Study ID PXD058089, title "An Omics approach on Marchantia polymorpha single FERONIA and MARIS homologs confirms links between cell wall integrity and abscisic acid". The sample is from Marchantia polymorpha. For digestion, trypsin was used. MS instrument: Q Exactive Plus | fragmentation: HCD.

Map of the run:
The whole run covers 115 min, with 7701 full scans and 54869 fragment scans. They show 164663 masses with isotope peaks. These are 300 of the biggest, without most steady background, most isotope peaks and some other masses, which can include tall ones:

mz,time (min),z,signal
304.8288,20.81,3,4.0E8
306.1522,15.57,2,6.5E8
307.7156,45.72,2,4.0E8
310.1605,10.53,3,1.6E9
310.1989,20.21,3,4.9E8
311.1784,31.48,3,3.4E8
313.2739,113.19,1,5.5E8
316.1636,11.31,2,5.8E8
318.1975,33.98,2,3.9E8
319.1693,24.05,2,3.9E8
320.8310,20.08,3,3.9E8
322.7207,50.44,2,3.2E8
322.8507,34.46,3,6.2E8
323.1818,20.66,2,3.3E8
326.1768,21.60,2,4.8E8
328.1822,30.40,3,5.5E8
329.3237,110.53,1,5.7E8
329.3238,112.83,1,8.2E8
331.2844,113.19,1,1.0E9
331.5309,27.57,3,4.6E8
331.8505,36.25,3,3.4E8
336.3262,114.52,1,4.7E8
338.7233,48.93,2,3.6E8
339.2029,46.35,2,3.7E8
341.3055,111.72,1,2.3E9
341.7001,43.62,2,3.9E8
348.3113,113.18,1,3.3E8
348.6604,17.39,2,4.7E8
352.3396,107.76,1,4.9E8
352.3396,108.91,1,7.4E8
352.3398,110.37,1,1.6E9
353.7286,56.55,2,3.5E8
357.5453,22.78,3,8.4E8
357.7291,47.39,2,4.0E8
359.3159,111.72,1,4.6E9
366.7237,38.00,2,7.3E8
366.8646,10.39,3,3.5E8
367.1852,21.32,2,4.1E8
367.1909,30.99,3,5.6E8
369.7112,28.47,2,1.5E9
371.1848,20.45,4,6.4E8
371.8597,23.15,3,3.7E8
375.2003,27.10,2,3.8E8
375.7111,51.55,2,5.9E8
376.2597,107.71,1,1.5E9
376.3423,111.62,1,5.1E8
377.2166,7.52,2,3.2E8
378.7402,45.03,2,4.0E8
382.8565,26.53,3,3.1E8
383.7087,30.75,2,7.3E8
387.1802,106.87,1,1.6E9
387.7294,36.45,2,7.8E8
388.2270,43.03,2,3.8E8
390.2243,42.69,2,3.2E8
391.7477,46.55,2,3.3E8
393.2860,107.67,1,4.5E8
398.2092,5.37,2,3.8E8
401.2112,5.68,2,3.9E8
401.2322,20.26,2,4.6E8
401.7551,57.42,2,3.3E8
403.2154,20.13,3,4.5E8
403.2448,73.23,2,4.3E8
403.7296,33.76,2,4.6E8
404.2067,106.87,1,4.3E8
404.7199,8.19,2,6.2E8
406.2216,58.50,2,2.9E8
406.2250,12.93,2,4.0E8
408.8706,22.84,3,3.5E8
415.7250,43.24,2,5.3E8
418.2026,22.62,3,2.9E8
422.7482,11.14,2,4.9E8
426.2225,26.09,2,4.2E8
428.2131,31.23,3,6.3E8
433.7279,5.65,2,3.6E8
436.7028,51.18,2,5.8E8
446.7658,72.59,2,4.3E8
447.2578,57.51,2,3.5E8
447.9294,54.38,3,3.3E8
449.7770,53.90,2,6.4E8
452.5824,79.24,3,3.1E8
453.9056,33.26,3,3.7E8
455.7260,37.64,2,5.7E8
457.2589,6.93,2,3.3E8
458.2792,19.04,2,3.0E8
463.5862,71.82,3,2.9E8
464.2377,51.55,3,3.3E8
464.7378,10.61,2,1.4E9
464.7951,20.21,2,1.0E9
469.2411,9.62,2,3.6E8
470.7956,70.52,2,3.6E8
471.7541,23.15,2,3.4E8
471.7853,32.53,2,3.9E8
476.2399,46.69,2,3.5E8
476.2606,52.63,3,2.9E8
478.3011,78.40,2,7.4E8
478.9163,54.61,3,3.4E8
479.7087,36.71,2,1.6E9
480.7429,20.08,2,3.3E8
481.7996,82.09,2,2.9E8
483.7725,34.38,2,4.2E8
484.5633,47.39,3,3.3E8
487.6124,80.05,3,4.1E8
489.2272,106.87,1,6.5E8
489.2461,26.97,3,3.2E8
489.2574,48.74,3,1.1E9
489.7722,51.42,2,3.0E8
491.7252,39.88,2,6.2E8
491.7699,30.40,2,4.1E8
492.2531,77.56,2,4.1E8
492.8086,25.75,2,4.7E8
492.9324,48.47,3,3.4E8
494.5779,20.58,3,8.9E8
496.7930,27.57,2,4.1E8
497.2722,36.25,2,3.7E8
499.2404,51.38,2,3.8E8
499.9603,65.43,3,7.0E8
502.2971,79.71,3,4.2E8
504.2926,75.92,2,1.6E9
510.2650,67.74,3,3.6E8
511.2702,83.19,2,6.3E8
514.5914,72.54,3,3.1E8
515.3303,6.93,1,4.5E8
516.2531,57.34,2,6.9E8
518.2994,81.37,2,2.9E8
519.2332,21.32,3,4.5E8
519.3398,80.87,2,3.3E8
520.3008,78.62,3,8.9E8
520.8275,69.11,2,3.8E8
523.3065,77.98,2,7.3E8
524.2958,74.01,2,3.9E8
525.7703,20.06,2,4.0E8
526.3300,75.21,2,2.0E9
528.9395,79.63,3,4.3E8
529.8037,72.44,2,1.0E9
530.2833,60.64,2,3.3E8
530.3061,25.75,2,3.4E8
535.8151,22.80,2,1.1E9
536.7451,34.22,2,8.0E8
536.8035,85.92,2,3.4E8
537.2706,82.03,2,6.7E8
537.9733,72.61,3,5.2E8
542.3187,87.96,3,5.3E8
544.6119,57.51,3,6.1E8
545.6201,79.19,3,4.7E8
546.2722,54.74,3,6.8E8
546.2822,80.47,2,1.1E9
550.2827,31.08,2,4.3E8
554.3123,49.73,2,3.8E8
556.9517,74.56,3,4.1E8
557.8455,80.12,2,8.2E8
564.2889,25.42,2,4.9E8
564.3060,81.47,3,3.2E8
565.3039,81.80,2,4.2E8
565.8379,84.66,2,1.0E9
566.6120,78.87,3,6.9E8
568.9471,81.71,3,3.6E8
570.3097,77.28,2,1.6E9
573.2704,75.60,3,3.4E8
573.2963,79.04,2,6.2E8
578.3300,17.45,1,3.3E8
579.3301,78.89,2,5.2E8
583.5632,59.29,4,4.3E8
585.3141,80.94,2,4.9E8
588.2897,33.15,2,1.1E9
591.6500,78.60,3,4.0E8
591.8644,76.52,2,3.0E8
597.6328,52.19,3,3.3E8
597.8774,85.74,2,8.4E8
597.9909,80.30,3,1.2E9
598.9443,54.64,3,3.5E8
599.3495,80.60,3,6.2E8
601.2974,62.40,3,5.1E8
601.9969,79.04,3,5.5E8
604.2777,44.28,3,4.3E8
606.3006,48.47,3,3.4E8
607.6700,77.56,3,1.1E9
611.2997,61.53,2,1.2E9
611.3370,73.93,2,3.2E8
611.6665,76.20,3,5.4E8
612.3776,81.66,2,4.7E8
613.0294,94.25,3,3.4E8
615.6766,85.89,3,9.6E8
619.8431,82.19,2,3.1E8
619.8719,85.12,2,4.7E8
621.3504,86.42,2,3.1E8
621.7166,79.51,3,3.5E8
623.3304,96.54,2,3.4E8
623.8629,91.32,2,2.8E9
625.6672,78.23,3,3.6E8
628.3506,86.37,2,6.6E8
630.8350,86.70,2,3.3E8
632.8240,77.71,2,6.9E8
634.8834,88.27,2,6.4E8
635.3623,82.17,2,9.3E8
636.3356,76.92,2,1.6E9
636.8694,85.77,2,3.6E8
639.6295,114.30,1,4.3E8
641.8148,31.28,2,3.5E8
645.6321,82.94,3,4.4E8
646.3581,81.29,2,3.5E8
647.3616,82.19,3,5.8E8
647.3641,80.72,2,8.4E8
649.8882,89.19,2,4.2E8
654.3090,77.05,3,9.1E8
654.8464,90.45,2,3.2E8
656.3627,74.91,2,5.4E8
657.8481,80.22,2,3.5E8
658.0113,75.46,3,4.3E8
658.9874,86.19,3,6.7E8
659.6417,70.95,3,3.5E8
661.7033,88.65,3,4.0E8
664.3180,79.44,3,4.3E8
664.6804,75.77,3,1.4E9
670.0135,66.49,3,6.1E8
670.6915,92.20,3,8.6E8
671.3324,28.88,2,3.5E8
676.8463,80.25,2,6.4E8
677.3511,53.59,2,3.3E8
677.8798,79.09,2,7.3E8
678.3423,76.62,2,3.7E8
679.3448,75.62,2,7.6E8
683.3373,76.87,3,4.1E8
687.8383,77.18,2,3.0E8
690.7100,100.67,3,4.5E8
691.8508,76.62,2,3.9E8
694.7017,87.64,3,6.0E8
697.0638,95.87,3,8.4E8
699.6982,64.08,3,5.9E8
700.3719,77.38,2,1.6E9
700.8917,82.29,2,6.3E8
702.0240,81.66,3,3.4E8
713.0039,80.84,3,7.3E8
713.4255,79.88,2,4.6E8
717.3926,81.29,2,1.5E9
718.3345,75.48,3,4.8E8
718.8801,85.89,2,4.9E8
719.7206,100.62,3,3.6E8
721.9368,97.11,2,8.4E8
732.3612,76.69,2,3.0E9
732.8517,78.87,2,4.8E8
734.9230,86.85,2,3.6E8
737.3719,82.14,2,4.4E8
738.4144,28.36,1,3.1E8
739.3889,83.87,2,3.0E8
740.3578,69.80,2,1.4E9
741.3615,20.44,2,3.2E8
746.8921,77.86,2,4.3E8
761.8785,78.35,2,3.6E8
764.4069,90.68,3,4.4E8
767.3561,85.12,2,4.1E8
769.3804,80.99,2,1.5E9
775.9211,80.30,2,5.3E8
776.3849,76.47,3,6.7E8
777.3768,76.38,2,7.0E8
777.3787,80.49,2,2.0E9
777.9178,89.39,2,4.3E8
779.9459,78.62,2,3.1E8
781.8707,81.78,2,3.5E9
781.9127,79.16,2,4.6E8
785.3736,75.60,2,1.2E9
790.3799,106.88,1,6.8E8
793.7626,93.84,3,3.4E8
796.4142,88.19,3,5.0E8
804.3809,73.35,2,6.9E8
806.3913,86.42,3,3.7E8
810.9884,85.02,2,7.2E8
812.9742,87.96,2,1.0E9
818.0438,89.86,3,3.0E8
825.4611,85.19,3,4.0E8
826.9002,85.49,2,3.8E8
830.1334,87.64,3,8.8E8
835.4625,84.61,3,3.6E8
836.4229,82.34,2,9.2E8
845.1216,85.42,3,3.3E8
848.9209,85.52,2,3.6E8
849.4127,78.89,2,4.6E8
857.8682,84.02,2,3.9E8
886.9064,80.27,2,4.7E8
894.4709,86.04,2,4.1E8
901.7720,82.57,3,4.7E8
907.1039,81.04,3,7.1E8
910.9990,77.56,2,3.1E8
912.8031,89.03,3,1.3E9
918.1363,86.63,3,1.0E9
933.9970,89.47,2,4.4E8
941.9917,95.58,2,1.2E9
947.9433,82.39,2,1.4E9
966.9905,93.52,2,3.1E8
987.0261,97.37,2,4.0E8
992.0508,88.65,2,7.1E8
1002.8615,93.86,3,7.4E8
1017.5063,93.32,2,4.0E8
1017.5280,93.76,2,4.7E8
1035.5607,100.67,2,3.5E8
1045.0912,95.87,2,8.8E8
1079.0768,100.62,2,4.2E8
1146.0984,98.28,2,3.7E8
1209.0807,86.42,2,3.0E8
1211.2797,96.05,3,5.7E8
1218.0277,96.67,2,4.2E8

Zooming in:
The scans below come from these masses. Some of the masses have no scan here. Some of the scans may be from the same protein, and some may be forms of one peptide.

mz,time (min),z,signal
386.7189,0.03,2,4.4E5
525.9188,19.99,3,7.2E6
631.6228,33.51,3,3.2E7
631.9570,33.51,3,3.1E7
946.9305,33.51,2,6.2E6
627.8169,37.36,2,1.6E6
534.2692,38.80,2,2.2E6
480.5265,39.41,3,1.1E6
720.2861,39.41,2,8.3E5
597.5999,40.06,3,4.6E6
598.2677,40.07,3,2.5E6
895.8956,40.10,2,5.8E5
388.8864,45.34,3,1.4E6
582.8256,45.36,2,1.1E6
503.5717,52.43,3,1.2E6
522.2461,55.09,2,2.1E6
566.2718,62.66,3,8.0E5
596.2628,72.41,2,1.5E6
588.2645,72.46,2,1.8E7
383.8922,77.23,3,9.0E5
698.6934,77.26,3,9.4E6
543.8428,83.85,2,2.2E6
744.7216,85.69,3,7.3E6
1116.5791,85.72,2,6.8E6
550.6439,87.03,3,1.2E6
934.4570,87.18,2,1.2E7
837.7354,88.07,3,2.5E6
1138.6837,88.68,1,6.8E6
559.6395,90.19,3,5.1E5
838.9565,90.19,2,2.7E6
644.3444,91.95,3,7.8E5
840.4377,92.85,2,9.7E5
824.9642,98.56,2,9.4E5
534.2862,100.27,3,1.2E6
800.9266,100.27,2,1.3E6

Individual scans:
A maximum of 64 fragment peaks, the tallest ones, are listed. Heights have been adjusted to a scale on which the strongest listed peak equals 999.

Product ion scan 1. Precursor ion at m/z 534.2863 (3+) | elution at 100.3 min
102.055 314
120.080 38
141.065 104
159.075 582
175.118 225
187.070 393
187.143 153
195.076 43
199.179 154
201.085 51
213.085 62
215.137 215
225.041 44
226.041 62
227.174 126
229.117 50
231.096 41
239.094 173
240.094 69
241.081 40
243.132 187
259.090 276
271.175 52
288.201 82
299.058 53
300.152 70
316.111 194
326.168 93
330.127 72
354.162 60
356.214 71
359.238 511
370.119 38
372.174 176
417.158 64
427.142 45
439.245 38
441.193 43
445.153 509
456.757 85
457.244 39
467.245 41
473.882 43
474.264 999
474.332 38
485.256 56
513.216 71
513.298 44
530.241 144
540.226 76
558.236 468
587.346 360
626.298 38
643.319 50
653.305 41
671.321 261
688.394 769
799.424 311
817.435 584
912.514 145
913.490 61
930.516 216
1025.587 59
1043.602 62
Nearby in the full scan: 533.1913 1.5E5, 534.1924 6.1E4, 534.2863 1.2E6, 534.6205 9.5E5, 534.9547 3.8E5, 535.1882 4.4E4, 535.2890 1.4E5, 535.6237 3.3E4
Ions assigned: y_1 (175.118), y_2 (288.201), y_3 (359.238), y_4 (474.264), y_5 (587.346), y_6 (688.394), y_7 (817.435), y_8 (930.516), y_9 (1043.602), b_2 (187.070), b_3 (316.111), b_4 (445.153), b_5 (558.236), b_6 (671.321), y_2-NH3 (271.175), y_7-H2O (799.424), y_8-H2O (912.514), y_8-NH3 (913.490), y_8-H2O^2 (456.757), y_9-H2O (1025.587), y_9-H2O^2 (513.298), b_4-H2O (427.142), b_5-H2O (540.226), b_6-H2O (653.305), a_2 (159.075), a_4 (417.158), a_5 (530.241), int. TL-CO (187.143), int. IL-CO (199.179), int. AE (201.085), int. ET-H2O (213.085), int. TL (215.137), int. IL (227.174), int. LD (229.117), int. ET (231.096), int. EE-H2O (241.081), int. EI (243.132), int. EE (259.090), int. LDA (300.152), int. AEE (330.127), int. EEI-H2O (354.162), int. EIL (356.214), int. EEI (372.174), int. EEIL (485.256), immonium E (102.055)
Assignment: DAEEILIETLDALR (prob. 99%)

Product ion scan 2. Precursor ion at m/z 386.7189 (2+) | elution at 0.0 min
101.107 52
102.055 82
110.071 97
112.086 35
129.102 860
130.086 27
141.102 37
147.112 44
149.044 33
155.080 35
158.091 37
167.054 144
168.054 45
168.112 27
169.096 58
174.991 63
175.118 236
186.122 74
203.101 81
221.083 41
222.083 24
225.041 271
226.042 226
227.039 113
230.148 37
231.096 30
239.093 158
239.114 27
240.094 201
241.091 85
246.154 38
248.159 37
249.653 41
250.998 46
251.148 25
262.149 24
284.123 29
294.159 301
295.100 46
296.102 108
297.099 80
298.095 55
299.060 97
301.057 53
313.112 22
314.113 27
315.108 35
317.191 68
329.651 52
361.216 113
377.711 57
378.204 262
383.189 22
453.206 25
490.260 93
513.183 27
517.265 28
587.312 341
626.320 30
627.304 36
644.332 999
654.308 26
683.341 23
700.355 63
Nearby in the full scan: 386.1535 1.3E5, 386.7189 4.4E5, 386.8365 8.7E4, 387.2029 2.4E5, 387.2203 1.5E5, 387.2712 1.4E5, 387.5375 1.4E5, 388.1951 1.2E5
Ions assigned: y_1 (175.118), y_2 (262.149), y_3 (361.216), y_4 (490.260), y_5 (587.312), y_5^2 (294.159), y_6 (644.332), b_2 (186.122), y_1-NH3 (158.091), y_6-H2O (626.320), y_6-NH3 (627.304), b_2-H2O (168.112), b_2-NH3 (169.096), a_1 (101.107), parent-H2O^2 (377.711), parent-NH3^2 (378.204), int. GP (155.080), int. GPE (284.123), int. GPEV (383.189), immonium E (102.055), immonium R-NH3 (112.086)
Assignment: KGPEVSR (prob. 99%)

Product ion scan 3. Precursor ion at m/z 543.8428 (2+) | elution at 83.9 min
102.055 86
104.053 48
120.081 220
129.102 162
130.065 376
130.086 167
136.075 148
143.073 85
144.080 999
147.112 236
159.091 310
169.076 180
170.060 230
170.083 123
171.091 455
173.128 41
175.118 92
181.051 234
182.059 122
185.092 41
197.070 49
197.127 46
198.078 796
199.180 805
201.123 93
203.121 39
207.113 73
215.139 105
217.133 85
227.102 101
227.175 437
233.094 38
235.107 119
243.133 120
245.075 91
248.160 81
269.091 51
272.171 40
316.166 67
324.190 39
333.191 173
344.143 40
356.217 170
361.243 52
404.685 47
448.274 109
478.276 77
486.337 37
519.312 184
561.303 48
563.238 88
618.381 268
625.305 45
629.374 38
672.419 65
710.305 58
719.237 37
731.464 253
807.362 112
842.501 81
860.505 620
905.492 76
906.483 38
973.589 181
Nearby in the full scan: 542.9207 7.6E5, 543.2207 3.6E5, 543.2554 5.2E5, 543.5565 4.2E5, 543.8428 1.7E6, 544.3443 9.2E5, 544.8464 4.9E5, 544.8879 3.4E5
Ions assigned: y_1 (147.112), y_2 (248.160), y_3 (361.243), y_4 (448.274), y_5 (519.312), y_6 (618.381), y_7 (731.464), y_8 (860.505), y_9 (973.589), b_2 (227.175), b_3 (356.217), y_1-H2O (129.102), y_1-NH3 (130.086), y_8-H2O (842.501), a_2 (199.180), immonium E (102.055)
Assignment: ILEIVASLTK (prob. 99%)

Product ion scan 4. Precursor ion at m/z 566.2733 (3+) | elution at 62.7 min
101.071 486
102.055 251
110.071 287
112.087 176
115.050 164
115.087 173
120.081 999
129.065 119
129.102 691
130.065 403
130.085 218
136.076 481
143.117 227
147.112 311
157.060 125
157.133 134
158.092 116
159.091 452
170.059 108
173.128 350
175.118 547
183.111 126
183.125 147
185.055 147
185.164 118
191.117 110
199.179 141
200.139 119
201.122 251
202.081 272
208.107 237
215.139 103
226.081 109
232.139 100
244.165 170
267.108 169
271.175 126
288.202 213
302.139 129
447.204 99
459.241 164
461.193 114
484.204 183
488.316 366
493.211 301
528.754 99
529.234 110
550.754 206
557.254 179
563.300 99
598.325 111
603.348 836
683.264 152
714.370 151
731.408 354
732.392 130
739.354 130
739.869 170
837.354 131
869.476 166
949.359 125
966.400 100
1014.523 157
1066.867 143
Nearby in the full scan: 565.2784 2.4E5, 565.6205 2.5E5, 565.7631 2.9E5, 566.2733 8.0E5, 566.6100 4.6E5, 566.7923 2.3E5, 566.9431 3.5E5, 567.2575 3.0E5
Ions assigned: y_1 (175.118), y_2 (288.202), y_4 (488.316), y_5 (603.348), y_6 (731.408), y_7^2 (459.241), y_8 (1014.523), b_2 (202.081), b_6 (683.264), b_8 (966.400), y_1-NH3 (158.092), y_2-NH3 (271.175), y_6-NH3 (714.370), y_12-H2O^2 (739.354), b_2-NH3 (185.055), b_8-NH3 (949.359), a_3 (302.139), immonium Q (101.071), immonium E (102.055), immonium H (110.071), immonium R-NH3 (112.087), immonium W (159.091)
Assignment: SNQEHSPWQDSILR (prob. 99%)

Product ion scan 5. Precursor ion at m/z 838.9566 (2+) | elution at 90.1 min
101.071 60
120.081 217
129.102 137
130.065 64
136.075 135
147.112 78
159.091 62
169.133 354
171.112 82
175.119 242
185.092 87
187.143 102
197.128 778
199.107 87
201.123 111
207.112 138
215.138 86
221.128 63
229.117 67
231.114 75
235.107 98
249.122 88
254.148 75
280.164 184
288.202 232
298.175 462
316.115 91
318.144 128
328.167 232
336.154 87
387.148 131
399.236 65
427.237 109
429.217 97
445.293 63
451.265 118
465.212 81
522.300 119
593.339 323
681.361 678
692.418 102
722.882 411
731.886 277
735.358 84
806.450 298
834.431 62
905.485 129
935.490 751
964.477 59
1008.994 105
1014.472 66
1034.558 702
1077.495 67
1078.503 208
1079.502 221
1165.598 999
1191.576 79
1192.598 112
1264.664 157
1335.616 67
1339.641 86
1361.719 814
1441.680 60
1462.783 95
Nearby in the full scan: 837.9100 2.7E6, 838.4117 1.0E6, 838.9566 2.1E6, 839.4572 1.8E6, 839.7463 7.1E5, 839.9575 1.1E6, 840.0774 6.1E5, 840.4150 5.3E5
Ions assigned: y_1 (175.119), y_2 (288.202), y_3 (451.265), y_4 (522.300), y_5 (593.339), y_7 (806.450), y_8 (935.490), y_9 (1034.558), y_10 (1165.598), y_11 (1264.664), y_12 (1361.719), y_12^2 (681.361), y_13^2 (731.886), b_2 (215.138), y_13-H2O^2 (722.882), b_2-H2O (197.128), b_3-H2O (298.175), a_2 (187.143), int. VA (171.112), int. TP (199.107), int. VE-CO (201.123), int. AY-CO (207.112), int. VE (229.117), int. VM (231.114), int. AY (235.107), int. PVM (328.167), int. PVMV (427.237), int. TPVM (429.217), immonium Y (136.075)
Assignment: ITTPVMVENVAAYLR (prob. 99%)

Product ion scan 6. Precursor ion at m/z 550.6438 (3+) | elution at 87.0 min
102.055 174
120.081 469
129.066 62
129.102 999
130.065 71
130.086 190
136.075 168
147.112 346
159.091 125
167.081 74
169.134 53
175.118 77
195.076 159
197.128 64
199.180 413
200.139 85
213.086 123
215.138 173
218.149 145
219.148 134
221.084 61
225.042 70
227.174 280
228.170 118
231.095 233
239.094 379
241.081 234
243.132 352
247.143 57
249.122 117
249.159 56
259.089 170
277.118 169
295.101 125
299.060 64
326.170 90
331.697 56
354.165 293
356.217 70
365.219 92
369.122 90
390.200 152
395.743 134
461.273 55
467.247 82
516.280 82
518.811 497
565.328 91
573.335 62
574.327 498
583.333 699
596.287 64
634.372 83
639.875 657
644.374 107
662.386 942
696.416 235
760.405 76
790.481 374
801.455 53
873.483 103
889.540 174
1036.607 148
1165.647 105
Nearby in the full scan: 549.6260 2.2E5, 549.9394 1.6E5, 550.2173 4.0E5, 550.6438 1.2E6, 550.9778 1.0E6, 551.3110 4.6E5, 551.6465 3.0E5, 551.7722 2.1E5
Ions assigned: y_1 (147.112), y_2 (218.149), y_3 (365.219), y_5 (565.328), y_6 (662.386), y_6^2 (331.697), y_7 (790.481), y_7^2 (395.743), y_8 (889.540), y_9 (1036.607), y_9^2 (518.811), y_10 (1165.647), y_10^2 (583.333), y_11^2 (639.875), y_12^2 (696.416), b_2 (259.089), y_1-H2O (129.102), y_1-NH3 (130.086), y_2-H2O (200.139), y_4-NH3 (461.273), y_6-H2O (644.374), y_10-H2O^2 (574.327), b_2-H2O (241.081), b_3-H2O (354.165), b_4-H2O (467.247), b_5-H2O (596.287), a_1 (102.055), a_2 (231.095), int. LL-CO (199.180), int. EL-CO (215.138), int. FV-CO (219.148), int. LL (227.174), int. VK (228.170), int. EL (243.132), int. FV (247.143), int. EF-CO (249.122), int. EF (277.118), int. ELL (356.217), int. LEF (390.200), int. PSLFA (516.280), immonium F (120.081)
Assignment: EELLEFVKPSLFAK (prob. 99%)

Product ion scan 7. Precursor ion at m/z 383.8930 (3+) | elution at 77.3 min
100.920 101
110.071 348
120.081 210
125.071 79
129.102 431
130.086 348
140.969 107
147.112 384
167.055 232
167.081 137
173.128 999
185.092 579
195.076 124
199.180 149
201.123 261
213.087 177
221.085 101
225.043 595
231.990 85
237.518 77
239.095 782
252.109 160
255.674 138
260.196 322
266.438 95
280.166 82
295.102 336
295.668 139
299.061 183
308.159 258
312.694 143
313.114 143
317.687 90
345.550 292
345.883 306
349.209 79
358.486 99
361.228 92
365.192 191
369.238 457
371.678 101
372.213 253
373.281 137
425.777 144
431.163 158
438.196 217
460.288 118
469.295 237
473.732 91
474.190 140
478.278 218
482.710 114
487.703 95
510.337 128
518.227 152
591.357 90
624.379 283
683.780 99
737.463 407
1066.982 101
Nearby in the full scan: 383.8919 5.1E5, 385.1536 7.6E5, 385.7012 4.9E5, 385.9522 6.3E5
Ions assigned: y_1 (147.112), y_2 (260.196), y_3 (373.281), y_4 (510.337), y_4^2 (255.674), y_5 (624.379), y_5^2 (312.694), y_6 (737.463), y_6^2 (369.238), y_7^2 (425.777), y_8^2 (469.295), y_9^3 (345.550), b_2 (213.087), y_1-H2O (129.102), y_1-NH3 (130.086), y_8-H2O^2 (460.288), b_2-H2O (195.076), a_2 (185.092), int. LNH (365.192), int. LLNH (478.278), immonium H (110.071), y_9^3 isotope (345.883)
Assignment: DPSLLNHLLK (prob. 99%)

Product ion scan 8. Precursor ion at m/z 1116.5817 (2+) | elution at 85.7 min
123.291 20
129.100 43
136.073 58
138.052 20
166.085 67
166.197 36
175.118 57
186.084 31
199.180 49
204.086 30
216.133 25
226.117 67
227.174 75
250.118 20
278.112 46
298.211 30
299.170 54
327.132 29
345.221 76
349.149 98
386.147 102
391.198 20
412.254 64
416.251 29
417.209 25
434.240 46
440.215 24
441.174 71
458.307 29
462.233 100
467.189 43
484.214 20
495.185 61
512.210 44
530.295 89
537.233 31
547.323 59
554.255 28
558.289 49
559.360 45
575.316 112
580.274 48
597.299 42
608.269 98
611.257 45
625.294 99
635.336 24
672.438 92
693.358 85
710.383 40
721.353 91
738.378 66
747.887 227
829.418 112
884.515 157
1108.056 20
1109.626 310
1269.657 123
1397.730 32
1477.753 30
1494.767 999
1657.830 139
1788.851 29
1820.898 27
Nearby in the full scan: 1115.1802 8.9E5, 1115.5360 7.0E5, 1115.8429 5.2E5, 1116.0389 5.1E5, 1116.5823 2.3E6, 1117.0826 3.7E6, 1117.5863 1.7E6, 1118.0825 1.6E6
Ions assigned: y_1 (175.118), y_3 (345.221), y_4 (458.307), y_6 (672.438), y_8 (884.515), y_10 (1109.626), y_11 (1269.657), y_11^2 (635.336), y_13 (1494.767), y_13^2 (747.887), y_14 (1657.830), y_14^2 (829.418), y_15 (1820.898), b_2 (227.174), b_3 (298.211), b_4 (412.254), b_5 (575.316), b_6 (738.378), y_13-NH3 (1477.753), b_5-NH3 (558.289), b_6-NH3 (721.353), a_2 (199.180), a_5 (547.323), a_6 (710.383), parent-NH3^2 (1108.056), int. PQ (226.117), int. NY-CO (250.118), int. NY (278.112), int. LAN (299.170), int. YY (327.132), int. ANY (349.149), int. PQC[Carbamidomethyl] (386.147), int. NYY (441.174), int. LANY (462.233), int. ANYY (512.210), int. PQC[Carbamidomethyl]PQ (611.257), immonium Y (136.073)
Assignment: ILANYYPQC[Carbamidomethyl]PQPDLTLGLR (prob. 99%)

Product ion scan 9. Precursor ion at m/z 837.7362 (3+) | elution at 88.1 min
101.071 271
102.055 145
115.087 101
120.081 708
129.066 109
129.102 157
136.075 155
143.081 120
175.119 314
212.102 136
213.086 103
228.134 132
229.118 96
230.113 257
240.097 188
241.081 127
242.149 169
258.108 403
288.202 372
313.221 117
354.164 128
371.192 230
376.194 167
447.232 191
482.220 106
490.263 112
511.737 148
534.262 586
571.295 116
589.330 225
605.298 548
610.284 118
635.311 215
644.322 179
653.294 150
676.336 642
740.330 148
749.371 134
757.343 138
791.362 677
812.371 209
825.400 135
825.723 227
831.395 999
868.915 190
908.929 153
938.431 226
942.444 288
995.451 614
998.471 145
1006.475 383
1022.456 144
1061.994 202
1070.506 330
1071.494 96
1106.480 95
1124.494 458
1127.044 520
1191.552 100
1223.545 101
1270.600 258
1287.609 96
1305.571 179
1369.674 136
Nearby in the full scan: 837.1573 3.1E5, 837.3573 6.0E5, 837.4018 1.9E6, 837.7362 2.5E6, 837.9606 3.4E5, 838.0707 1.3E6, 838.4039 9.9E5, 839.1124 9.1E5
Ions assigned: y_1 (175.119), y_3 (376.194), y_4 (447.232), y_5 (534.262), y_6 (605.298), y_7 (676.336), y_8 (791.362), y_9 (938.431), y_10 (995.451), y_11 (1124.494), y_15^2 (812.371), y_16^2 (868.915), y_17^2 (942.444), y_18^2 (1006.475), y_19^2 (1070.506), y_20^2 (1127.044), b_2 (258.108), b_3 (371.192), b_10^2 (644.322), y_11-H2O (1106.480), y_19-NH3^2 (1061.994), b_2-H2O (240.097), b_2-NH3 (241.081), b_3-NH3 (354.164), b_4-NH3 (482.220), b_5-NH3 (610.284), b_6-NH3 (757.343), b_10-NH3 (1270.600), b_10-H2O^2 (635.311), b_11-NH3 (1369.674), b_12-H2O^2 (749.371), b_15-H2O^2 (908.929), a_1 (101.071), a_2 (230.113), parent-H2O^3 (831.395), int. AA-CO (115.087), int. AA (143.081), int. EV (229.118), int. LQ (242.149), immonium E (102.055), immonium F (120.081)
Assignment: QELQQFLRDEVEGFDAASASNR selected as M+1 (prob. 99%)

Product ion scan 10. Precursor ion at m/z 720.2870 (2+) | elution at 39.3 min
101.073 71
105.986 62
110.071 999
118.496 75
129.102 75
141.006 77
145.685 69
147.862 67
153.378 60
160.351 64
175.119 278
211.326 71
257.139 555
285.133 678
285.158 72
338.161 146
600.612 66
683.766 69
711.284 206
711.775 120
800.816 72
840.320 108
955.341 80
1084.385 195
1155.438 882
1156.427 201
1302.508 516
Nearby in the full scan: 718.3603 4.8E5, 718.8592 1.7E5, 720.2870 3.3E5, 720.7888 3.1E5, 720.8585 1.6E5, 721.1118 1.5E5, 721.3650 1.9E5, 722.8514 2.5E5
Ions assigned: y_1 (175.119), y_5 (711.284), y_6 (840.320), y_7 (955.341), y_8 (1084.385), y_9 (1155.438), y_10 (1302.508), b_2 (285.133), b_3-H2O (338.161), a_2 (257.139), parent-NH3^2 (711.775), immonium H (110.071)
Assignment: HFAEDENFC[Carbamidomethyl]DR (prob. 99%)

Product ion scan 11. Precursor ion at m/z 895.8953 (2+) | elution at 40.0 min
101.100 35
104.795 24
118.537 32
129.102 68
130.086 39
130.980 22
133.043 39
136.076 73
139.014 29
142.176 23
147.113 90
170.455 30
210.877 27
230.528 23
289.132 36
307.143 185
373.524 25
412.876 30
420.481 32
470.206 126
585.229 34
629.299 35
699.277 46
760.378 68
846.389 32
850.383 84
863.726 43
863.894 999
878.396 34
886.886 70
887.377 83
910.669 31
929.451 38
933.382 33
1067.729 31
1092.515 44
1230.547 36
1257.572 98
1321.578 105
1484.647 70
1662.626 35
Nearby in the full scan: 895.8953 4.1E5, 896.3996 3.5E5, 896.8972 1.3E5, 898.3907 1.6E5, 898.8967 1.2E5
Ions assigned: y_1 (147.113), y_2 (307.143), y_3 (470.206), y_4 (585.229), y_5 (699.277), y_7 (933.382), y_10 (1230.547), b_9 (929.451), b_10 (1092.515), b_12 (1321.578), b_13 (1484.647), y_1-H2O (129.102), y_1-NH3 (130.086), y_2-H2O (289.132), parent-CH4SO^2 (863.894), parent-H2O^2 (886.886), parent-NH3^2 (887.377), immonium C(cam) (133.043), immonium Y (136.076)
Assignment: AM[Oxidation]GERPTVAYNDYC[Carbamidomethyl]K (prob. 99%)

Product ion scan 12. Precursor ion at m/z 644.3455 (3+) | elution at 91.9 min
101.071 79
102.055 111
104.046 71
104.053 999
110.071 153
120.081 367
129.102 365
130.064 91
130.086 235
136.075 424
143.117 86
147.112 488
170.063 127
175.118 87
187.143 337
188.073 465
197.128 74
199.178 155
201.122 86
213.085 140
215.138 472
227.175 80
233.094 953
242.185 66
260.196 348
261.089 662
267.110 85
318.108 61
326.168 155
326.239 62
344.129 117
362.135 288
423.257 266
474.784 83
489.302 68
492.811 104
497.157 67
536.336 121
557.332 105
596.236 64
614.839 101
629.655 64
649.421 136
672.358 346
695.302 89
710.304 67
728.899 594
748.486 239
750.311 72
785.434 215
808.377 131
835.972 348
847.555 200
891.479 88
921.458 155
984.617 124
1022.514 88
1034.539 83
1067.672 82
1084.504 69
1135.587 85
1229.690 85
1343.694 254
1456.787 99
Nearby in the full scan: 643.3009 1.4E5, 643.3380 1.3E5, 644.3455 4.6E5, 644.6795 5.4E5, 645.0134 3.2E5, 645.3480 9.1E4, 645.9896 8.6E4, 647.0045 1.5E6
Ions assigned: y_1 (147.112), y_2 (260.196), y_3 (423.257), y_4 (536.336), y_5 (649.421), y_6 (748.486), y_7 (847.555), y_8 (984.617), y_8^2 (492.811), y_9^2 (557.332), y_10^2 (614.839), y_11 (1343.694), y_11^2 (672.358), y_12 (1456.787), y_12^2 (728.899), y_13^2 (785.434), y_14^2 (835.972), b_2 (261.089), b_3 (362.135), y_1-H2O (129.102), y_1-NH3 (130.086), y_2-H2O (242.185), y_15-H2O^2 (891.479), b_3-H2O (344.129), a_2 (233.094), int. TL-CO (187.143), int. TL-H2O (197.128), int. LI-CO (199.178), int. TL (215.138), int. LI (227.175), int. VLL (326.239), int. VLLY (489.302), int. DDEH (497.157), immonium E (102.055), immonium M (104.053), immonium H (110.071), immonium Y (136.075)
Assignment: METLIDDEHVVLLYLK (prob. 99%)

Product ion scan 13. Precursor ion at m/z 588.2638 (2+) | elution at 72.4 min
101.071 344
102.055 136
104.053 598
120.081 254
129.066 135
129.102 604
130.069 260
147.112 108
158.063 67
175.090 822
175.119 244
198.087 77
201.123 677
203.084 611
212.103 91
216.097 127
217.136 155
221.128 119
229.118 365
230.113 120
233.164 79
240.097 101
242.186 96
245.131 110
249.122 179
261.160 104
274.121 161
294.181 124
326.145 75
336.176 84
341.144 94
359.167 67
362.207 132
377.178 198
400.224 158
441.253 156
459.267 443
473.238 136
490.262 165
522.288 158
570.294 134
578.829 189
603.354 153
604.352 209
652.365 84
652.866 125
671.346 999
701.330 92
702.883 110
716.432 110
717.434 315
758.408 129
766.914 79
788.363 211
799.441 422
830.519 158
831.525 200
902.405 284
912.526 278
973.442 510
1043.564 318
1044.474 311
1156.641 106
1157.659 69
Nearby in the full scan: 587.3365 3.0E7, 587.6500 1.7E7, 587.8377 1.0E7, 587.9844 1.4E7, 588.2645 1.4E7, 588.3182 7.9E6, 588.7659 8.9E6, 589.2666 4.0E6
Ions assigned: y_1 (147.112), y_2 (294.181), y_3 (441.253), y_4 (570.294), y_5 (701.330), y_6 (788.363), y_7 (902.405), y_8 (973.442), y_9 (1044.474), b_2 (203.084), b_3 (274.121), y_1-H2O (129.102), a_2 (175.090), immonium E (102.055), immonium M (104.053), immonium F (120.081)
Assignment: MAANSMEFFK (prob. 99%)
Probable co-eluting peptide: AGSQLLILSDR, charge 2, m/z 586.84; its peaks: b_2 (129.066), y_1 (175.119), b_3 (216.097), y_3 (377.178), y_4 (490.262), y_6 (716.432)

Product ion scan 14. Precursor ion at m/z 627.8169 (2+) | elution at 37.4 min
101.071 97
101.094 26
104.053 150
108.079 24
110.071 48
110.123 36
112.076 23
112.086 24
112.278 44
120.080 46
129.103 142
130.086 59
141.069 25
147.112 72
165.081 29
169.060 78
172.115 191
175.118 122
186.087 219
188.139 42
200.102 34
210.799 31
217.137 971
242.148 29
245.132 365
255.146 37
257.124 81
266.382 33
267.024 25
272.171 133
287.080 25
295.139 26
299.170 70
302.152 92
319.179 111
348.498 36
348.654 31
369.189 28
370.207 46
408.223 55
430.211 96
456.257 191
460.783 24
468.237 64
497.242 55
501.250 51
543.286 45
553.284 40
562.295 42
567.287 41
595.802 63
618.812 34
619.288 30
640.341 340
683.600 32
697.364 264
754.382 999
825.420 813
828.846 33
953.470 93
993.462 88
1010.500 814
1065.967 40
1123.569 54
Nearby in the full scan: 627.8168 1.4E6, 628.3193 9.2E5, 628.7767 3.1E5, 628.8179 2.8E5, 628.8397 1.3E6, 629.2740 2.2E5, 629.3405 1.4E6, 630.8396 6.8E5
Ions assigned: y_1 (175.118), y_2 (272.171), y_4 (456.257), y_5 (543.286), y_6 (640.341), y_7 (697.364), y_8 (754.382), y_9 (825.420), y_10 (953.470), y_11 (1010.500), y_12^2 (562.295), b_2 (245.132), b_3 (302.152), b_4 (430.211), b_5 (501.250), y_2-NH3 (255.146), y_10-H2O^2 (468.237), y_11-NH3^2 (497.242), y_12-H2O^2 (553.284), a_2 (217.137), parent-H2O^2 (618.812), int. GQ (186.087), int. QA (200.102), int. GQA (257.124), int. LGQ (299.170), int. LGQA (370.207), immonium Q (101.071), immonium M (104.053), immonium R-NH3 (112.086)
Assignment: MLGQAGGPSPSPR (prob. 99%)

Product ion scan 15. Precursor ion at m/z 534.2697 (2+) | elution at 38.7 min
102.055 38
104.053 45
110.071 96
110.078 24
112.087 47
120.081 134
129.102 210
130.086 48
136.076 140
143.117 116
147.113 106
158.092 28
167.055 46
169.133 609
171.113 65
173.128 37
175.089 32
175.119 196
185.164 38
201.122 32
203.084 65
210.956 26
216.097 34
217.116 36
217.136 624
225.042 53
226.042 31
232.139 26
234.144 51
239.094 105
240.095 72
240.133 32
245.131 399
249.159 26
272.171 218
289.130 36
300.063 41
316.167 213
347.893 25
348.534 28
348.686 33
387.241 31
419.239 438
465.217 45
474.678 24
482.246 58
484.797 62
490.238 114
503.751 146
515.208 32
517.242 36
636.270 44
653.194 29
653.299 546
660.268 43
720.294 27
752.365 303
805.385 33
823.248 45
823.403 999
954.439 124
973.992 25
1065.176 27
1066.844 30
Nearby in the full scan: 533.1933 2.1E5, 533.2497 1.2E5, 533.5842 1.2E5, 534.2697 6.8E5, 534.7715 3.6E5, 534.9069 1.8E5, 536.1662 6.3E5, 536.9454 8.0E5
Ions assigned: y_1 (175.119), y_4 (490.238), y_5 (653.299), y_6 (752.365), y_7 (823.403), y_8 (954.439), b_2 (245.131), b_3 (316.167), y_1-NH3 (158.092), y_5-NH3 (636.270), y_7-H2O (805.385), a_2 (217.136), int. AV-CO (143.117), int. AV (171.113), int. MA-CO (175.089), int. MA (203.084), int. MAVY (465.217), immonium M (104.053), immonium R-NH3 (112.087), immonium Y (136.076)
Assignment: LMAVYNNSR (prob. 99%)

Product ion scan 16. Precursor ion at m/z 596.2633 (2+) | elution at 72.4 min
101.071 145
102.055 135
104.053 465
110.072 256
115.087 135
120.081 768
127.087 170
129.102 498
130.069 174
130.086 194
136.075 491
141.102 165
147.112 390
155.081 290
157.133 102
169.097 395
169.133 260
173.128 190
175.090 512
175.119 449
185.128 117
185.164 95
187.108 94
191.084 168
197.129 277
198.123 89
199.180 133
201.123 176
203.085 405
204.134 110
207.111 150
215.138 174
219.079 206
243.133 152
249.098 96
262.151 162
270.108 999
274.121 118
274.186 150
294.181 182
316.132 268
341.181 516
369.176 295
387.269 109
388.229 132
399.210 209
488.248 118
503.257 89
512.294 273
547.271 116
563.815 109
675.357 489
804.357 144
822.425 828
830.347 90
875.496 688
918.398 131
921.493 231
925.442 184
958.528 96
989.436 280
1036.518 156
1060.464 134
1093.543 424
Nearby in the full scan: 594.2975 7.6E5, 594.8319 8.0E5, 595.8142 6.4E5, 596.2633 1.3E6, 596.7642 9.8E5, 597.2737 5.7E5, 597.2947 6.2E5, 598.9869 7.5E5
Relative to scan 13, the neutral mass is about 16.00 Da heavier. Recurring here: that scan's b_2, b_3, y_1 and y_2. Moved by the same mass: scan 13's y_6 to 804.357, y_7 to 918.398, y_8 to 989.436, y_9 to 1060.464.
Ions assigned: y_1 (147.112), y_2 (294.181), y_6 (804.357), y_7 (918.398), y_8 (989.436), y_9 (1060.464), b_2 (203.085), b_3 (274.121), y_1-H2O (129.102), y_1-NH3 (130.086), y_8-CH4SO (925.442), a_2 (175.090), immonium E (102.055), immonium M (104.053), immonium F (120.081)
Assignment: MAANSM[Oxidation]EFFK (prob. 99%)

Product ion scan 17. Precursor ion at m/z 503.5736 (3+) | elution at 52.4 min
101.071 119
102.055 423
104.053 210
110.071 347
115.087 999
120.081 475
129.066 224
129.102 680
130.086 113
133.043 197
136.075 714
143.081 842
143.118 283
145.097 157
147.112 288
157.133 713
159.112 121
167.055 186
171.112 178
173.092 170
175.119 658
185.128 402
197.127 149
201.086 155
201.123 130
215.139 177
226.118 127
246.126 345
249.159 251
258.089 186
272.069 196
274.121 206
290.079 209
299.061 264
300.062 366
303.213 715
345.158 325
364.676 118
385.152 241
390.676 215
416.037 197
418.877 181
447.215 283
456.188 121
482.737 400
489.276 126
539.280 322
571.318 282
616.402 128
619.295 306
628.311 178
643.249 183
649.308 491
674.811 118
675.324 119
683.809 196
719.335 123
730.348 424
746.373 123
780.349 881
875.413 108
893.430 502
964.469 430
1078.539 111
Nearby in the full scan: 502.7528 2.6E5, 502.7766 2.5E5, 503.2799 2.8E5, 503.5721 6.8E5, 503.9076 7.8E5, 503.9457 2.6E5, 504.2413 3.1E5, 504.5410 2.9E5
Ions assigned: y_1 (175.119), y_2 (303.213), y_4 (489.276), y_5 (649.308), y_6 (780.349), y_6^2 (390.676), y_7 (893.430), y_7^2 (447.215), y_8 (964.469), y_8^2 (482.737), y_9^2 (539.280), y_10^2 (619.295), y_11^2 (683.809), y_12^2 (719.335), b_2 (143.081), y_7-H2O (875.413), y_11-H2O^2 (674.811), a_2 (115.087), int. LA-CO (157.133), int. AE-CO (173.092), int. LA (185.128), int. AE (201.086), int. C[Carbamidomethyl]L-CO (246.126), int. EC[Carbamidomethyl]-H2O (272.069), int. C[Carbamidomethyl]L (274.121), int. EC[Carbamidomethyl] (290.079), int. C[Carbamidomethyl]LA (345.158), immonium E (102.055), immonium M (104.053), immonium C(cam) (133.043)
Assignment: AAEC[Carbamidomethyl]LAIMC[Carbamidomethyl]ADKR (prob. 99%)

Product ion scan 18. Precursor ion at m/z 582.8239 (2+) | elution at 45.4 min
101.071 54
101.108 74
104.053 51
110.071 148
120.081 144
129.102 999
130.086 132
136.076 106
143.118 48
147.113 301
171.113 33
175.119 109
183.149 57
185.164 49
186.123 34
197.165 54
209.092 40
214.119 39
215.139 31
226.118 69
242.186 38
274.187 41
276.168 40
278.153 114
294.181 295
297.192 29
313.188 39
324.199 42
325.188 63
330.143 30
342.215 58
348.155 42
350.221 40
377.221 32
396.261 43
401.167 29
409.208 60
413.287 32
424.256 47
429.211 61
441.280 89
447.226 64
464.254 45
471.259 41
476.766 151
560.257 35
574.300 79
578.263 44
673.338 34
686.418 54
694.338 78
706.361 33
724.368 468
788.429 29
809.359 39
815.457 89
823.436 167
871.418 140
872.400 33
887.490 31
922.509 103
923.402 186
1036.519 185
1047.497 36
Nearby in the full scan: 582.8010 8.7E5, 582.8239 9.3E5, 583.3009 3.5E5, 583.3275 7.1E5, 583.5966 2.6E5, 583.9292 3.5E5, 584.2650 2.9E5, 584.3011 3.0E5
Ions assigned: y_1 (147.113), y_2 (278.153), y_3 (377.221), y_4 (464.254), y_6 (724.368), y_7 (823.436), y_8 (922.509), b_3 (342.215), b_4 (441.280), b_7 (788.429), b_8 (887.490), y_1-H2O (129.102), y_1-NH3 (130.086), y_4-NH3 (447.226), y_6-H2O (706.361), b_2-NH3 (226.118), b_3-H2O (324.199), b_3-NH3 (325.188), b_4-NH3 (424.256), a_1 (101.108), a_4 (413.287), int. NVV (313.188), int. PYS-H2O (330.143), int. PYS (348.155), int. PYSVM (578.263), immonium M (104.053), immonium Y (136.076)
Assignment: KNVVPYSVMK (prob. 99%)
Probable co-eluting peptide: KINDLGDDFK, charge 2, m/z 582.80; its peaks: b_2 (242.186), y_2 (294.181), y_3 (409.208), b_4 (471.259), y_6 (694.338), b_8 (871.418)

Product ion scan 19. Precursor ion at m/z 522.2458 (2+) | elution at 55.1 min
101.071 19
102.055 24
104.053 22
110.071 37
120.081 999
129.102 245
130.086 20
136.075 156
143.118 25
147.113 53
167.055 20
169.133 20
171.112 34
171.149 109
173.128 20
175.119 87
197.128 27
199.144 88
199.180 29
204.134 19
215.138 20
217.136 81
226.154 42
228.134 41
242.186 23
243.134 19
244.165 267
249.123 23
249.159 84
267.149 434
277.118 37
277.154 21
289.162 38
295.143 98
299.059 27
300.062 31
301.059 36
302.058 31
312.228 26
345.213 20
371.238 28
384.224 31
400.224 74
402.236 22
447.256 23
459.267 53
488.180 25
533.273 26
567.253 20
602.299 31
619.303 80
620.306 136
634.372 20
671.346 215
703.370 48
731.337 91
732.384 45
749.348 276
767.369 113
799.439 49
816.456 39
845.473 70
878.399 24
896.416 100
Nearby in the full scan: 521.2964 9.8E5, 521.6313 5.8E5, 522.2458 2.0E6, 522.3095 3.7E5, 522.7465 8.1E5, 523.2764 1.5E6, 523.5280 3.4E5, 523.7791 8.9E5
Ions assigned: y_1 (147.113), y_2 (244.165), y_3 (345.213), y_4 (402.236), y_5 (533.273), y_6 (620.306), y_7 (749.348), y_8 (896.416), b_2 (295.143), y_1-H2O (129.102), y_1-NH3 (130.086), y_2-H2O (226.154), y_4-H2O (384.224), y_6-H2O (602.299), y_7-H2O (731.337), y_8-H2O (878.399), a_2 (267.149), int. FE-CO (249.123), int. FE (277.118), immonium E (102.055), immonium M (104.053), immonium F (120.081)
Assignment: FFESMGTPK (prob. 99%)

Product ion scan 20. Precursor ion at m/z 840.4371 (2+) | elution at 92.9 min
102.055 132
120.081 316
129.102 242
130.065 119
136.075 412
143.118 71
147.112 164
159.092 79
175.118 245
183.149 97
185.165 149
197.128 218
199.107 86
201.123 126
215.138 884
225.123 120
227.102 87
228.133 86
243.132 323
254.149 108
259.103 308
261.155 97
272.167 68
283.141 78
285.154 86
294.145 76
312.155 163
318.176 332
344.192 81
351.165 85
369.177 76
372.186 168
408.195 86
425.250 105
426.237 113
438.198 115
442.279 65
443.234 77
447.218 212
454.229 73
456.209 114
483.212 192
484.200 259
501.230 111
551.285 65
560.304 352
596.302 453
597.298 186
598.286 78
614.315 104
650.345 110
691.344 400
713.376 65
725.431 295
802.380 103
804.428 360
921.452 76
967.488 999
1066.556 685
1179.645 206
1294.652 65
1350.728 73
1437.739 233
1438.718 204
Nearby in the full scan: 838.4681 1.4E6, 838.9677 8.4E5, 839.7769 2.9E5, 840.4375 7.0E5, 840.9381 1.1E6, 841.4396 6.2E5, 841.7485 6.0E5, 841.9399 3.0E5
Ions assigned: y_1 (147.112), y_2 (261.155), y_3 (318.176), y_4 (447.218), y_5 (560.304), y_6 (691.344), y_7 (804.428), y_8 (967.488), y_9 (1066.556), y_10 (1179.645), y_13 (1437.739), b_2 (243.132), b_5 (501.230), b_6 (614.315), b_7 (713.376), y_1-H2O (129.102), b_2-H2O (225.123), b_3-H2O (312.155), b_4-H2O (369.177), b_5-NH3 (484.200), b_6-H2O (596.302), a_1 (102.055), a_2 (215.138), int. LS (201.123), int. NL (228.133), int. SGN (259.103), int. GNL (285.154), int. LSGN (372.186), int. YLM (408.195), immonium Y (136.075)
Assignment: ELSGNLVYLMLEGNK (prob. 99%)

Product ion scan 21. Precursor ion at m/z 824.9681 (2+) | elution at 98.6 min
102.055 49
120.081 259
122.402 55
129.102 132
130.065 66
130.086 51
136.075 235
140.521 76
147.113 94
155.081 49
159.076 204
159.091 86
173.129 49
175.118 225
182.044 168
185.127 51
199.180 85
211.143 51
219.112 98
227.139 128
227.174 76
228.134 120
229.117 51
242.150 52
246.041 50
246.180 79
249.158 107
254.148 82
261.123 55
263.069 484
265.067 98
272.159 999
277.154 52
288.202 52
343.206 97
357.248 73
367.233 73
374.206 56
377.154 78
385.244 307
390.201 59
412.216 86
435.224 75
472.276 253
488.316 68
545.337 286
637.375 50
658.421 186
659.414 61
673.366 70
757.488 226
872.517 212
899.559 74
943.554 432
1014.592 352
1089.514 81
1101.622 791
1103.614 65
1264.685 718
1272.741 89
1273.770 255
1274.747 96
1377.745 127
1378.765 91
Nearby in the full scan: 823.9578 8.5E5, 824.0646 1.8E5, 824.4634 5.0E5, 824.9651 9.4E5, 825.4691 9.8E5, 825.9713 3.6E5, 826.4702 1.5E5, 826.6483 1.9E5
Ions assigned: y_1 (175.118), y_2 (288.202), y_4 (488.316), y_5 (545.337), y_6 (658.421), y_7 (757.488), y_8 (872.517), y_9 (943.554), y_9^2 (472.276), y_10 (1014.592), y_11 (1101.622), y_12 (1264.685), b_2 (159.076), b_3 (272.159), b_4 (385.244), b_3-H2O (254.148), b_4-H2O (367.233), a_4 (357.248), int. AL (185.127), int. LL-CO (199.180), int. LL (227.174), int. LY-CO (249.158), int. LY (277.154), int. LYSA (435.224), immonium Y (136.075)
Assignment: SALLYSAADVLGSLIR (prob. 99%)

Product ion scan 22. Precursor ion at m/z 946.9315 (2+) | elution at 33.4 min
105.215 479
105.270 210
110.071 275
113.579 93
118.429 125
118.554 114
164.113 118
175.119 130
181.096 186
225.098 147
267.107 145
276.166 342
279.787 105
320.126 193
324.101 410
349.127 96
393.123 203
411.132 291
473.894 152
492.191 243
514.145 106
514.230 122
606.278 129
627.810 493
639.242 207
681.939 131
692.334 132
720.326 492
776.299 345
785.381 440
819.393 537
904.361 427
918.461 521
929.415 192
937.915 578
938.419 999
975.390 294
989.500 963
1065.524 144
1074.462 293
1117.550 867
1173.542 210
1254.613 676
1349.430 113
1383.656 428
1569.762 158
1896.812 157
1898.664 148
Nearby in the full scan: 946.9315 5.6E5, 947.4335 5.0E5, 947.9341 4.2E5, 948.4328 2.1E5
Ions assigned: y_1 (175.119), y_2 (276.166), y_5 (606.278), y_6 (720.326), y_7 (819.393), y_8 (918.461), y_9 (989.500), y_10 (1117.550), y_11 (1254.613), y_11^2 (627.810), y_12 (1383.656), y_12^2 (692.334), y_14 (1569.762), y_14^2 (785.381), b_2 (324.101), b_3 (411.132), b_5 (639.242), b_6 (776.299), b_7 (904.361), b_8 (975.390), b_9 (1074.462), b_10 (1173.542), b_3-H2O (393.123), b_4-H2O (492.191), parent-H2O^2 (937.915), parent-NH3^2 (938.419), int. EH (267.107), immonium H (110.071)
Assignment: YC[Carbamidomethyl]SVEHQAVVNSNETR (prob. 99%)

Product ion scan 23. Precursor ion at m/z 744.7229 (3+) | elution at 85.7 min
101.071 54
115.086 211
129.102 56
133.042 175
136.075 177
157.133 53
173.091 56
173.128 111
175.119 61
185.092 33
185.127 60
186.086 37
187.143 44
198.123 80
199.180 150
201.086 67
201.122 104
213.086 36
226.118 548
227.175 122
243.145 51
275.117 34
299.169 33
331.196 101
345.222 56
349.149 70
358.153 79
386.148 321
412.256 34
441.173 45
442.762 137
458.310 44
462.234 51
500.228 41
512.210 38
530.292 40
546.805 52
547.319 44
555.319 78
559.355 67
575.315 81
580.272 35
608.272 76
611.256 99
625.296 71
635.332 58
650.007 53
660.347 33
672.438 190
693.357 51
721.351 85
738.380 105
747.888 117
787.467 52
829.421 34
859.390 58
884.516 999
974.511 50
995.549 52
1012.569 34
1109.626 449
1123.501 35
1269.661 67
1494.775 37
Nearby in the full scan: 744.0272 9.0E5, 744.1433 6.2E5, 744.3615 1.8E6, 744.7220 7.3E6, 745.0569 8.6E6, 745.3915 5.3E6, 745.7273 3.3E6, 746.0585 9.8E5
The same neutral mass as scan 8, in a different charge state and at about the same time. Recurring here: scan 8's y_6, y_8, y_10, y_11, y_11^2, y_13, y_13^2 and y_14^2.
Ions assigned: y_1 (175.119), y_3 (345.222), y_4 (458.310), y_5 (559.355), y_6 (672.438), y_7 (787.467), y_8 (884.516), y_8^2 (442.762), y_9 (1012.569), y_10 (1109.626), y_10^2 (555.319), y_11 (1269.661), y_11^2 (635.332), y_13 (1494.775), y_13^2 (747.888), y_14^2 (829.421), b_2 (227.175), b_4 (412.256), b_5 (575.315), b_6 (738.380), y_9-NH3 (995.549), y_10-NH3^2 (546.805), b_6-NH3 (721.351), a_2 (199.180), a_5 (547.319), int. LA-CO (157.133), int. PD-CO (185.092), int. LA (185.127), int. AN (186.086), int. PQ-CO (198.123), int. PD (213.086), int. PQ (226.118), int. LAN (299.169), int. ANY (349.149), int. PQC[Carbamidomethyl] (386.148), int. NYY (441.173), int. LANY (462.234), int. ANYY (512.210), int. PQC[Carbamidomethyl]PQ (611.256), immonium Q (101.071), immonium C(cam) (133.042), immonium Y (136.075)
Assignment: ILANYYPQC[Carbamidomethyl]PQPDLTLGLR (prob. 99%)

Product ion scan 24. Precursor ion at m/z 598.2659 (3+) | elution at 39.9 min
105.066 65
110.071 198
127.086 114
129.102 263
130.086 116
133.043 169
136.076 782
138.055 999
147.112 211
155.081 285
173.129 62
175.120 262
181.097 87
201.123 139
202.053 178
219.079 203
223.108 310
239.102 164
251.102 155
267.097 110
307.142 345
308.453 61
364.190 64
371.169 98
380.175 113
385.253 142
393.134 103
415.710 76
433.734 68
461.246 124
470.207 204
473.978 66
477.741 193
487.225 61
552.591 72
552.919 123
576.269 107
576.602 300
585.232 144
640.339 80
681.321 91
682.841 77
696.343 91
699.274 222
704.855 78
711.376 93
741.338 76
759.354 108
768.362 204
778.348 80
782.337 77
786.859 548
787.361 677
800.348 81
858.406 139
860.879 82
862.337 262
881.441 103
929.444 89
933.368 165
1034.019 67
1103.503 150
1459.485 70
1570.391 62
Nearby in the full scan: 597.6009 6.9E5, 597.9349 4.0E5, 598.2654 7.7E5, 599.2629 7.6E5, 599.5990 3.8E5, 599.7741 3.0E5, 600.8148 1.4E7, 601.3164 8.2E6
Ions assigned: y_1 (147.112), y_2 (307.142), y_3 (470.207), y_4 (585.232), y_5 (699.274), y_6 (862.337), y_7 (933.368), y_13^2 (786.859), b_2 (219.079), b_7^2 (380.175), b_8 (858.406), b_9 (929.444), y_1-H2O (129.102), y_1-NH3 (130.086), y_13-NH3^2 (778.348), b_2-CH4SO (155.081), b_7-H2O (741.338), b_7-H2O^2 (371.169), parent-CH4SO^3 (576.269), immonium C(cam) (133.043), immonium Y (136.076), parent-CH4SO^3 isotope (576.602), y_13^2 isotope (787.361)
Assignment: AM[Oxidation]GERPTVAYNDYC[Carbamidomethyl]K selected as M+2 (prob. 99%)

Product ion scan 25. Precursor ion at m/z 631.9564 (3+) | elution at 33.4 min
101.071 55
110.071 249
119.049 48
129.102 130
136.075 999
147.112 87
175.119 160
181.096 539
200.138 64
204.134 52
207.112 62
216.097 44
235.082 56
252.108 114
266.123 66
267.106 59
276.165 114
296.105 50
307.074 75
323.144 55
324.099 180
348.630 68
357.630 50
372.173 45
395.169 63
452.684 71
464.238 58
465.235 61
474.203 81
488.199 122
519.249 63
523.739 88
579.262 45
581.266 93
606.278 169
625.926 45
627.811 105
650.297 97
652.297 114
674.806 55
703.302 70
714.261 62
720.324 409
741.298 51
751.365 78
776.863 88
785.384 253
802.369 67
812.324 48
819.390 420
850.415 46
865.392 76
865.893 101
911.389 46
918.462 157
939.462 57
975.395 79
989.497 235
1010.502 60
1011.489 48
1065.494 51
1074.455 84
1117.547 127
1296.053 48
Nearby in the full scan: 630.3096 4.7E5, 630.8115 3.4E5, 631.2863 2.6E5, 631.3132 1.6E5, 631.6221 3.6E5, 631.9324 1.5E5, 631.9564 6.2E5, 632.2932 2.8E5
Ions assigned: y_1 (175.119), y_2 (276.165), y_4 (519.249), y_5 (606.278), y_6 (720.324), y_7 (819.390), y_8 (918.462), y_9 (989.497), y_10 (1117.547), y_11^2 (627.811), y_14^2 (785.384), y_15^2 (865.392), b_2 (324.099), b_7^2 (452.684), b_8 (975.395), b_8^2 (488.199), b_9 (1074.455), y_6-NH3 (703.302), y_7-NH3 (802.369), y_14-NH3^2 (776.863), a_2 (296.105), int. HQ (266.123), int. EH (267.106), immonium Q (101.071), immonium H (110.071), immonium Y (136.075), y_15^2 isotope (865.893)
Assignment: YC[Carbamidomethyl]SVEHQAVVNSNETR selected as M+1 (prob. 99%)

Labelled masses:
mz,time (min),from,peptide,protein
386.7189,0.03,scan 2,KGPEVSR,DnaJ homologue subfamily C GRV2/DNAJC13 N-terminal domain-containing protein (A0A176WCD4)
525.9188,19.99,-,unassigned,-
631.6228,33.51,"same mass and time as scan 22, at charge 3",YC[Carbamidomethyl]SVEHQAVVNSNETR,Fe2OG dioxygenase domain-containing protein (A0A176WKE4)
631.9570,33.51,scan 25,YC[Carbamidomethyl]SVEHQAVVNSNETR selected as M+1,Fe2OG dioxygenase domain-containing protein (A0A176WKE4)
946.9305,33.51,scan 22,YC[Carbamidomethyl]SVEHQAVVNSNETR,Fe2OG dioxygenase domain-containing protein (A0A176WKE4)
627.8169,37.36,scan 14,MLGQAGGPSPSPR,DnaJ homologue subfamily C GRV2/DNAJC13 N-terminal domain-containing protein (A0A176WCD4)
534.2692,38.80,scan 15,LMAVYNNSR,DnaJ homologue subfamily C GRV2/DNAJC13 N-terminal domain-containing protein (A0A176WCD4)
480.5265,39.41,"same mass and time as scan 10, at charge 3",HFAEDENFC[Carbamidomethyl]DR,DnaJ homologue subfamily C GRV2/DNAJC13 N-terminal domain-containing protein (A0A176WCD4)
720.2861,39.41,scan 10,HFAEDENFC[Carbamidomethyl]DR,DnaJ homologue subfamily C GRV2/DNAJC13 N-terminal domain-containing protein (A0A176WCD4)
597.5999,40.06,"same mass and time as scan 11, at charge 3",AM[Oxidation]GERPTVAYNDYC[Carbamidomethyl]K,Fe2OG dioxygenase domain-containing protein (A0A176WKE4)
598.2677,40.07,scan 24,AM[Oxidation]GERPTVAYNDYC[Carbamidomethyl]K selected as M+2,Fe2OG dioxygenase domain-containing protein (A0A176WKE4)
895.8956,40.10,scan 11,AM[Oxidation]GERPTVAYNDYC[Carbamidomethyl]K,Fe2OG dioxygenase domain-containing protein (A0A176WKE4)
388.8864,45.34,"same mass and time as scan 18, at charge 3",KNVVPYSVMK,Fe2OG dioxygenase domain-containing protein (A0A176WKE4)
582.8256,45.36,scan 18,KNVVPYSVMK,Fe2OG dioxygenase domain-containing protein (A0A176WKE4)
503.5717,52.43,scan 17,AAEC[Carbamidomethyl]LAIMC[Carbamidomethyl]ADKR,DnaJ homologue subfamily C GRV2/DNAJC13 N-terminal domain-containing protein (A0A176WCD4)
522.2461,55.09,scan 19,FFESMGTPK,DnaJ homologue subfamily C GRV2/DNAJC13 N-terminal domain-containing protein (A0A176WCD4)
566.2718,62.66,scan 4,SNQEHSPWQDSILR,DnaJ homologue subfamily C GRV2/DNAJC13 N-terminal domain-containing protein (A0A176WCD4)
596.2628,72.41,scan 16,MAANSM[Oxidation]EFFK,Fe2OG dioxygenase domain-containing protein (A0A176WKE4)
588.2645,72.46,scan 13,MAANSMEFFK,Fe2OG dioxygenase domain-containing protein (A0A176WKE4)
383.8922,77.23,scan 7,DPSLLNHLLK,DnaJ homologue subfamily C GRV2/DNAJC13 N-terminal domain-containing protein (A0A176WCD4)
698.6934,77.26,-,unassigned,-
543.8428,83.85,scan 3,ILEIVASLTK,DnaJ homologue subfamily C GRV2/DNAJC13 N-terminal domain-containing protein (A0A176WCD4)
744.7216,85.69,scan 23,ILANYYPQC[Carbamidomethyl]PQPDLTLGLR,Fe2OG dioxygenase domain-containing protein (A0A176WKE4)
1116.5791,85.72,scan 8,ILANYYPQC[Carbamidomethyl]PQPDLTLGLR,Fe2OG dioxygenase domain-containing protein (A0A176WKE4)
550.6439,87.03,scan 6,EELLEFVKPSLFAK,DnaJ homologue subfamily C GRV2/DNAJC13 N-terminal domain-containing protein (A0A176WCD4)
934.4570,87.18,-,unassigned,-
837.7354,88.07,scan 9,QELQQFLRDEVEGFDAASASNR selected as M+1,DnaJ homologue subfamily C GRV2/DNAJC13 N-terminal domain-containing protein (A0A176WCD4)
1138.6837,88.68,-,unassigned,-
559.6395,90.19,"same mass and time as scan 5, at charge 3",ITTPVMVENVAAYLR,DnaJ homologue subfamily C GRV2/DNAJC13 N-terminal domain-containing protein (A0A176WCD4)
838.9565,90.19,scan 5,ITTPVMVENVAAYLR,DnaJ homologue subfamily C GRV2/DNAJC13 N-terminal domain-containing protein (A0A176WCD4)
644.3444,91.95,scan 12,METLIDDEHVVLLYLK,DnaJ homologue subfamily C GRV2/DNAJC13 N-terminal domain-containing protein (A0A176WCD4)
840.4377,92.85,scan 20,ELSGNLVYLMLEGNK,DnaJ homologue subfamily C GRV2/DNAJC13 N-terminal domain-containing protein (A0A176WCD4)
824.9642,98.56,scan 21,SALLYSAADVLGSLIR,DnaJ homologue subfamily C GRV2/DNAJC13 N-terminal domain-containing protein (A0A176WCD4)
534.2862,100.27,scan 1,DAEEILIETLDALR,DnaJ homologue subfamily C GRV2/DNAJC13 N-terminal domain-containing protein (A0A176WCD4)
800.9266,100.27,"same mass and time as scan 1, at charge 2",DAEEILIETLDALR,DnaJ homologue subfamily C GRV2/DNAJC13 N-terminal domain-containing protein (A0A176WCD4)

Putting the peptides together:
- Scans 1, 2, 3, 4, 5, 6, 7, 9, 10, 12, 14, 15, 17, 19, 20 and 21: 16 peptides of DnaJ homologue subfamily C GRV2/DNAJC13 N-terminal domain-containing protein (AXG93_857s1430, A0A176WCD4). These scans cover residues 160-175, 210-224, 357-375, 622-636, 701-722, 1025-1034, 1093-1106, 1422-1432, 1461-1489, 1659-1672, 1726-1739, 2188-2207 and 2369-2377 of its 2974 residues.
- Scans 8, 11, 13, 16, 18, 22, 23, 24 and 25: 5 peptides of Fe2OG dioxygenase domain-containing protein (AXG93_4689s1130, A0A176WKE4). These scans cover residues 16-25, 40-54, 103-112, 220-238 and 292-307 of its 363 residues.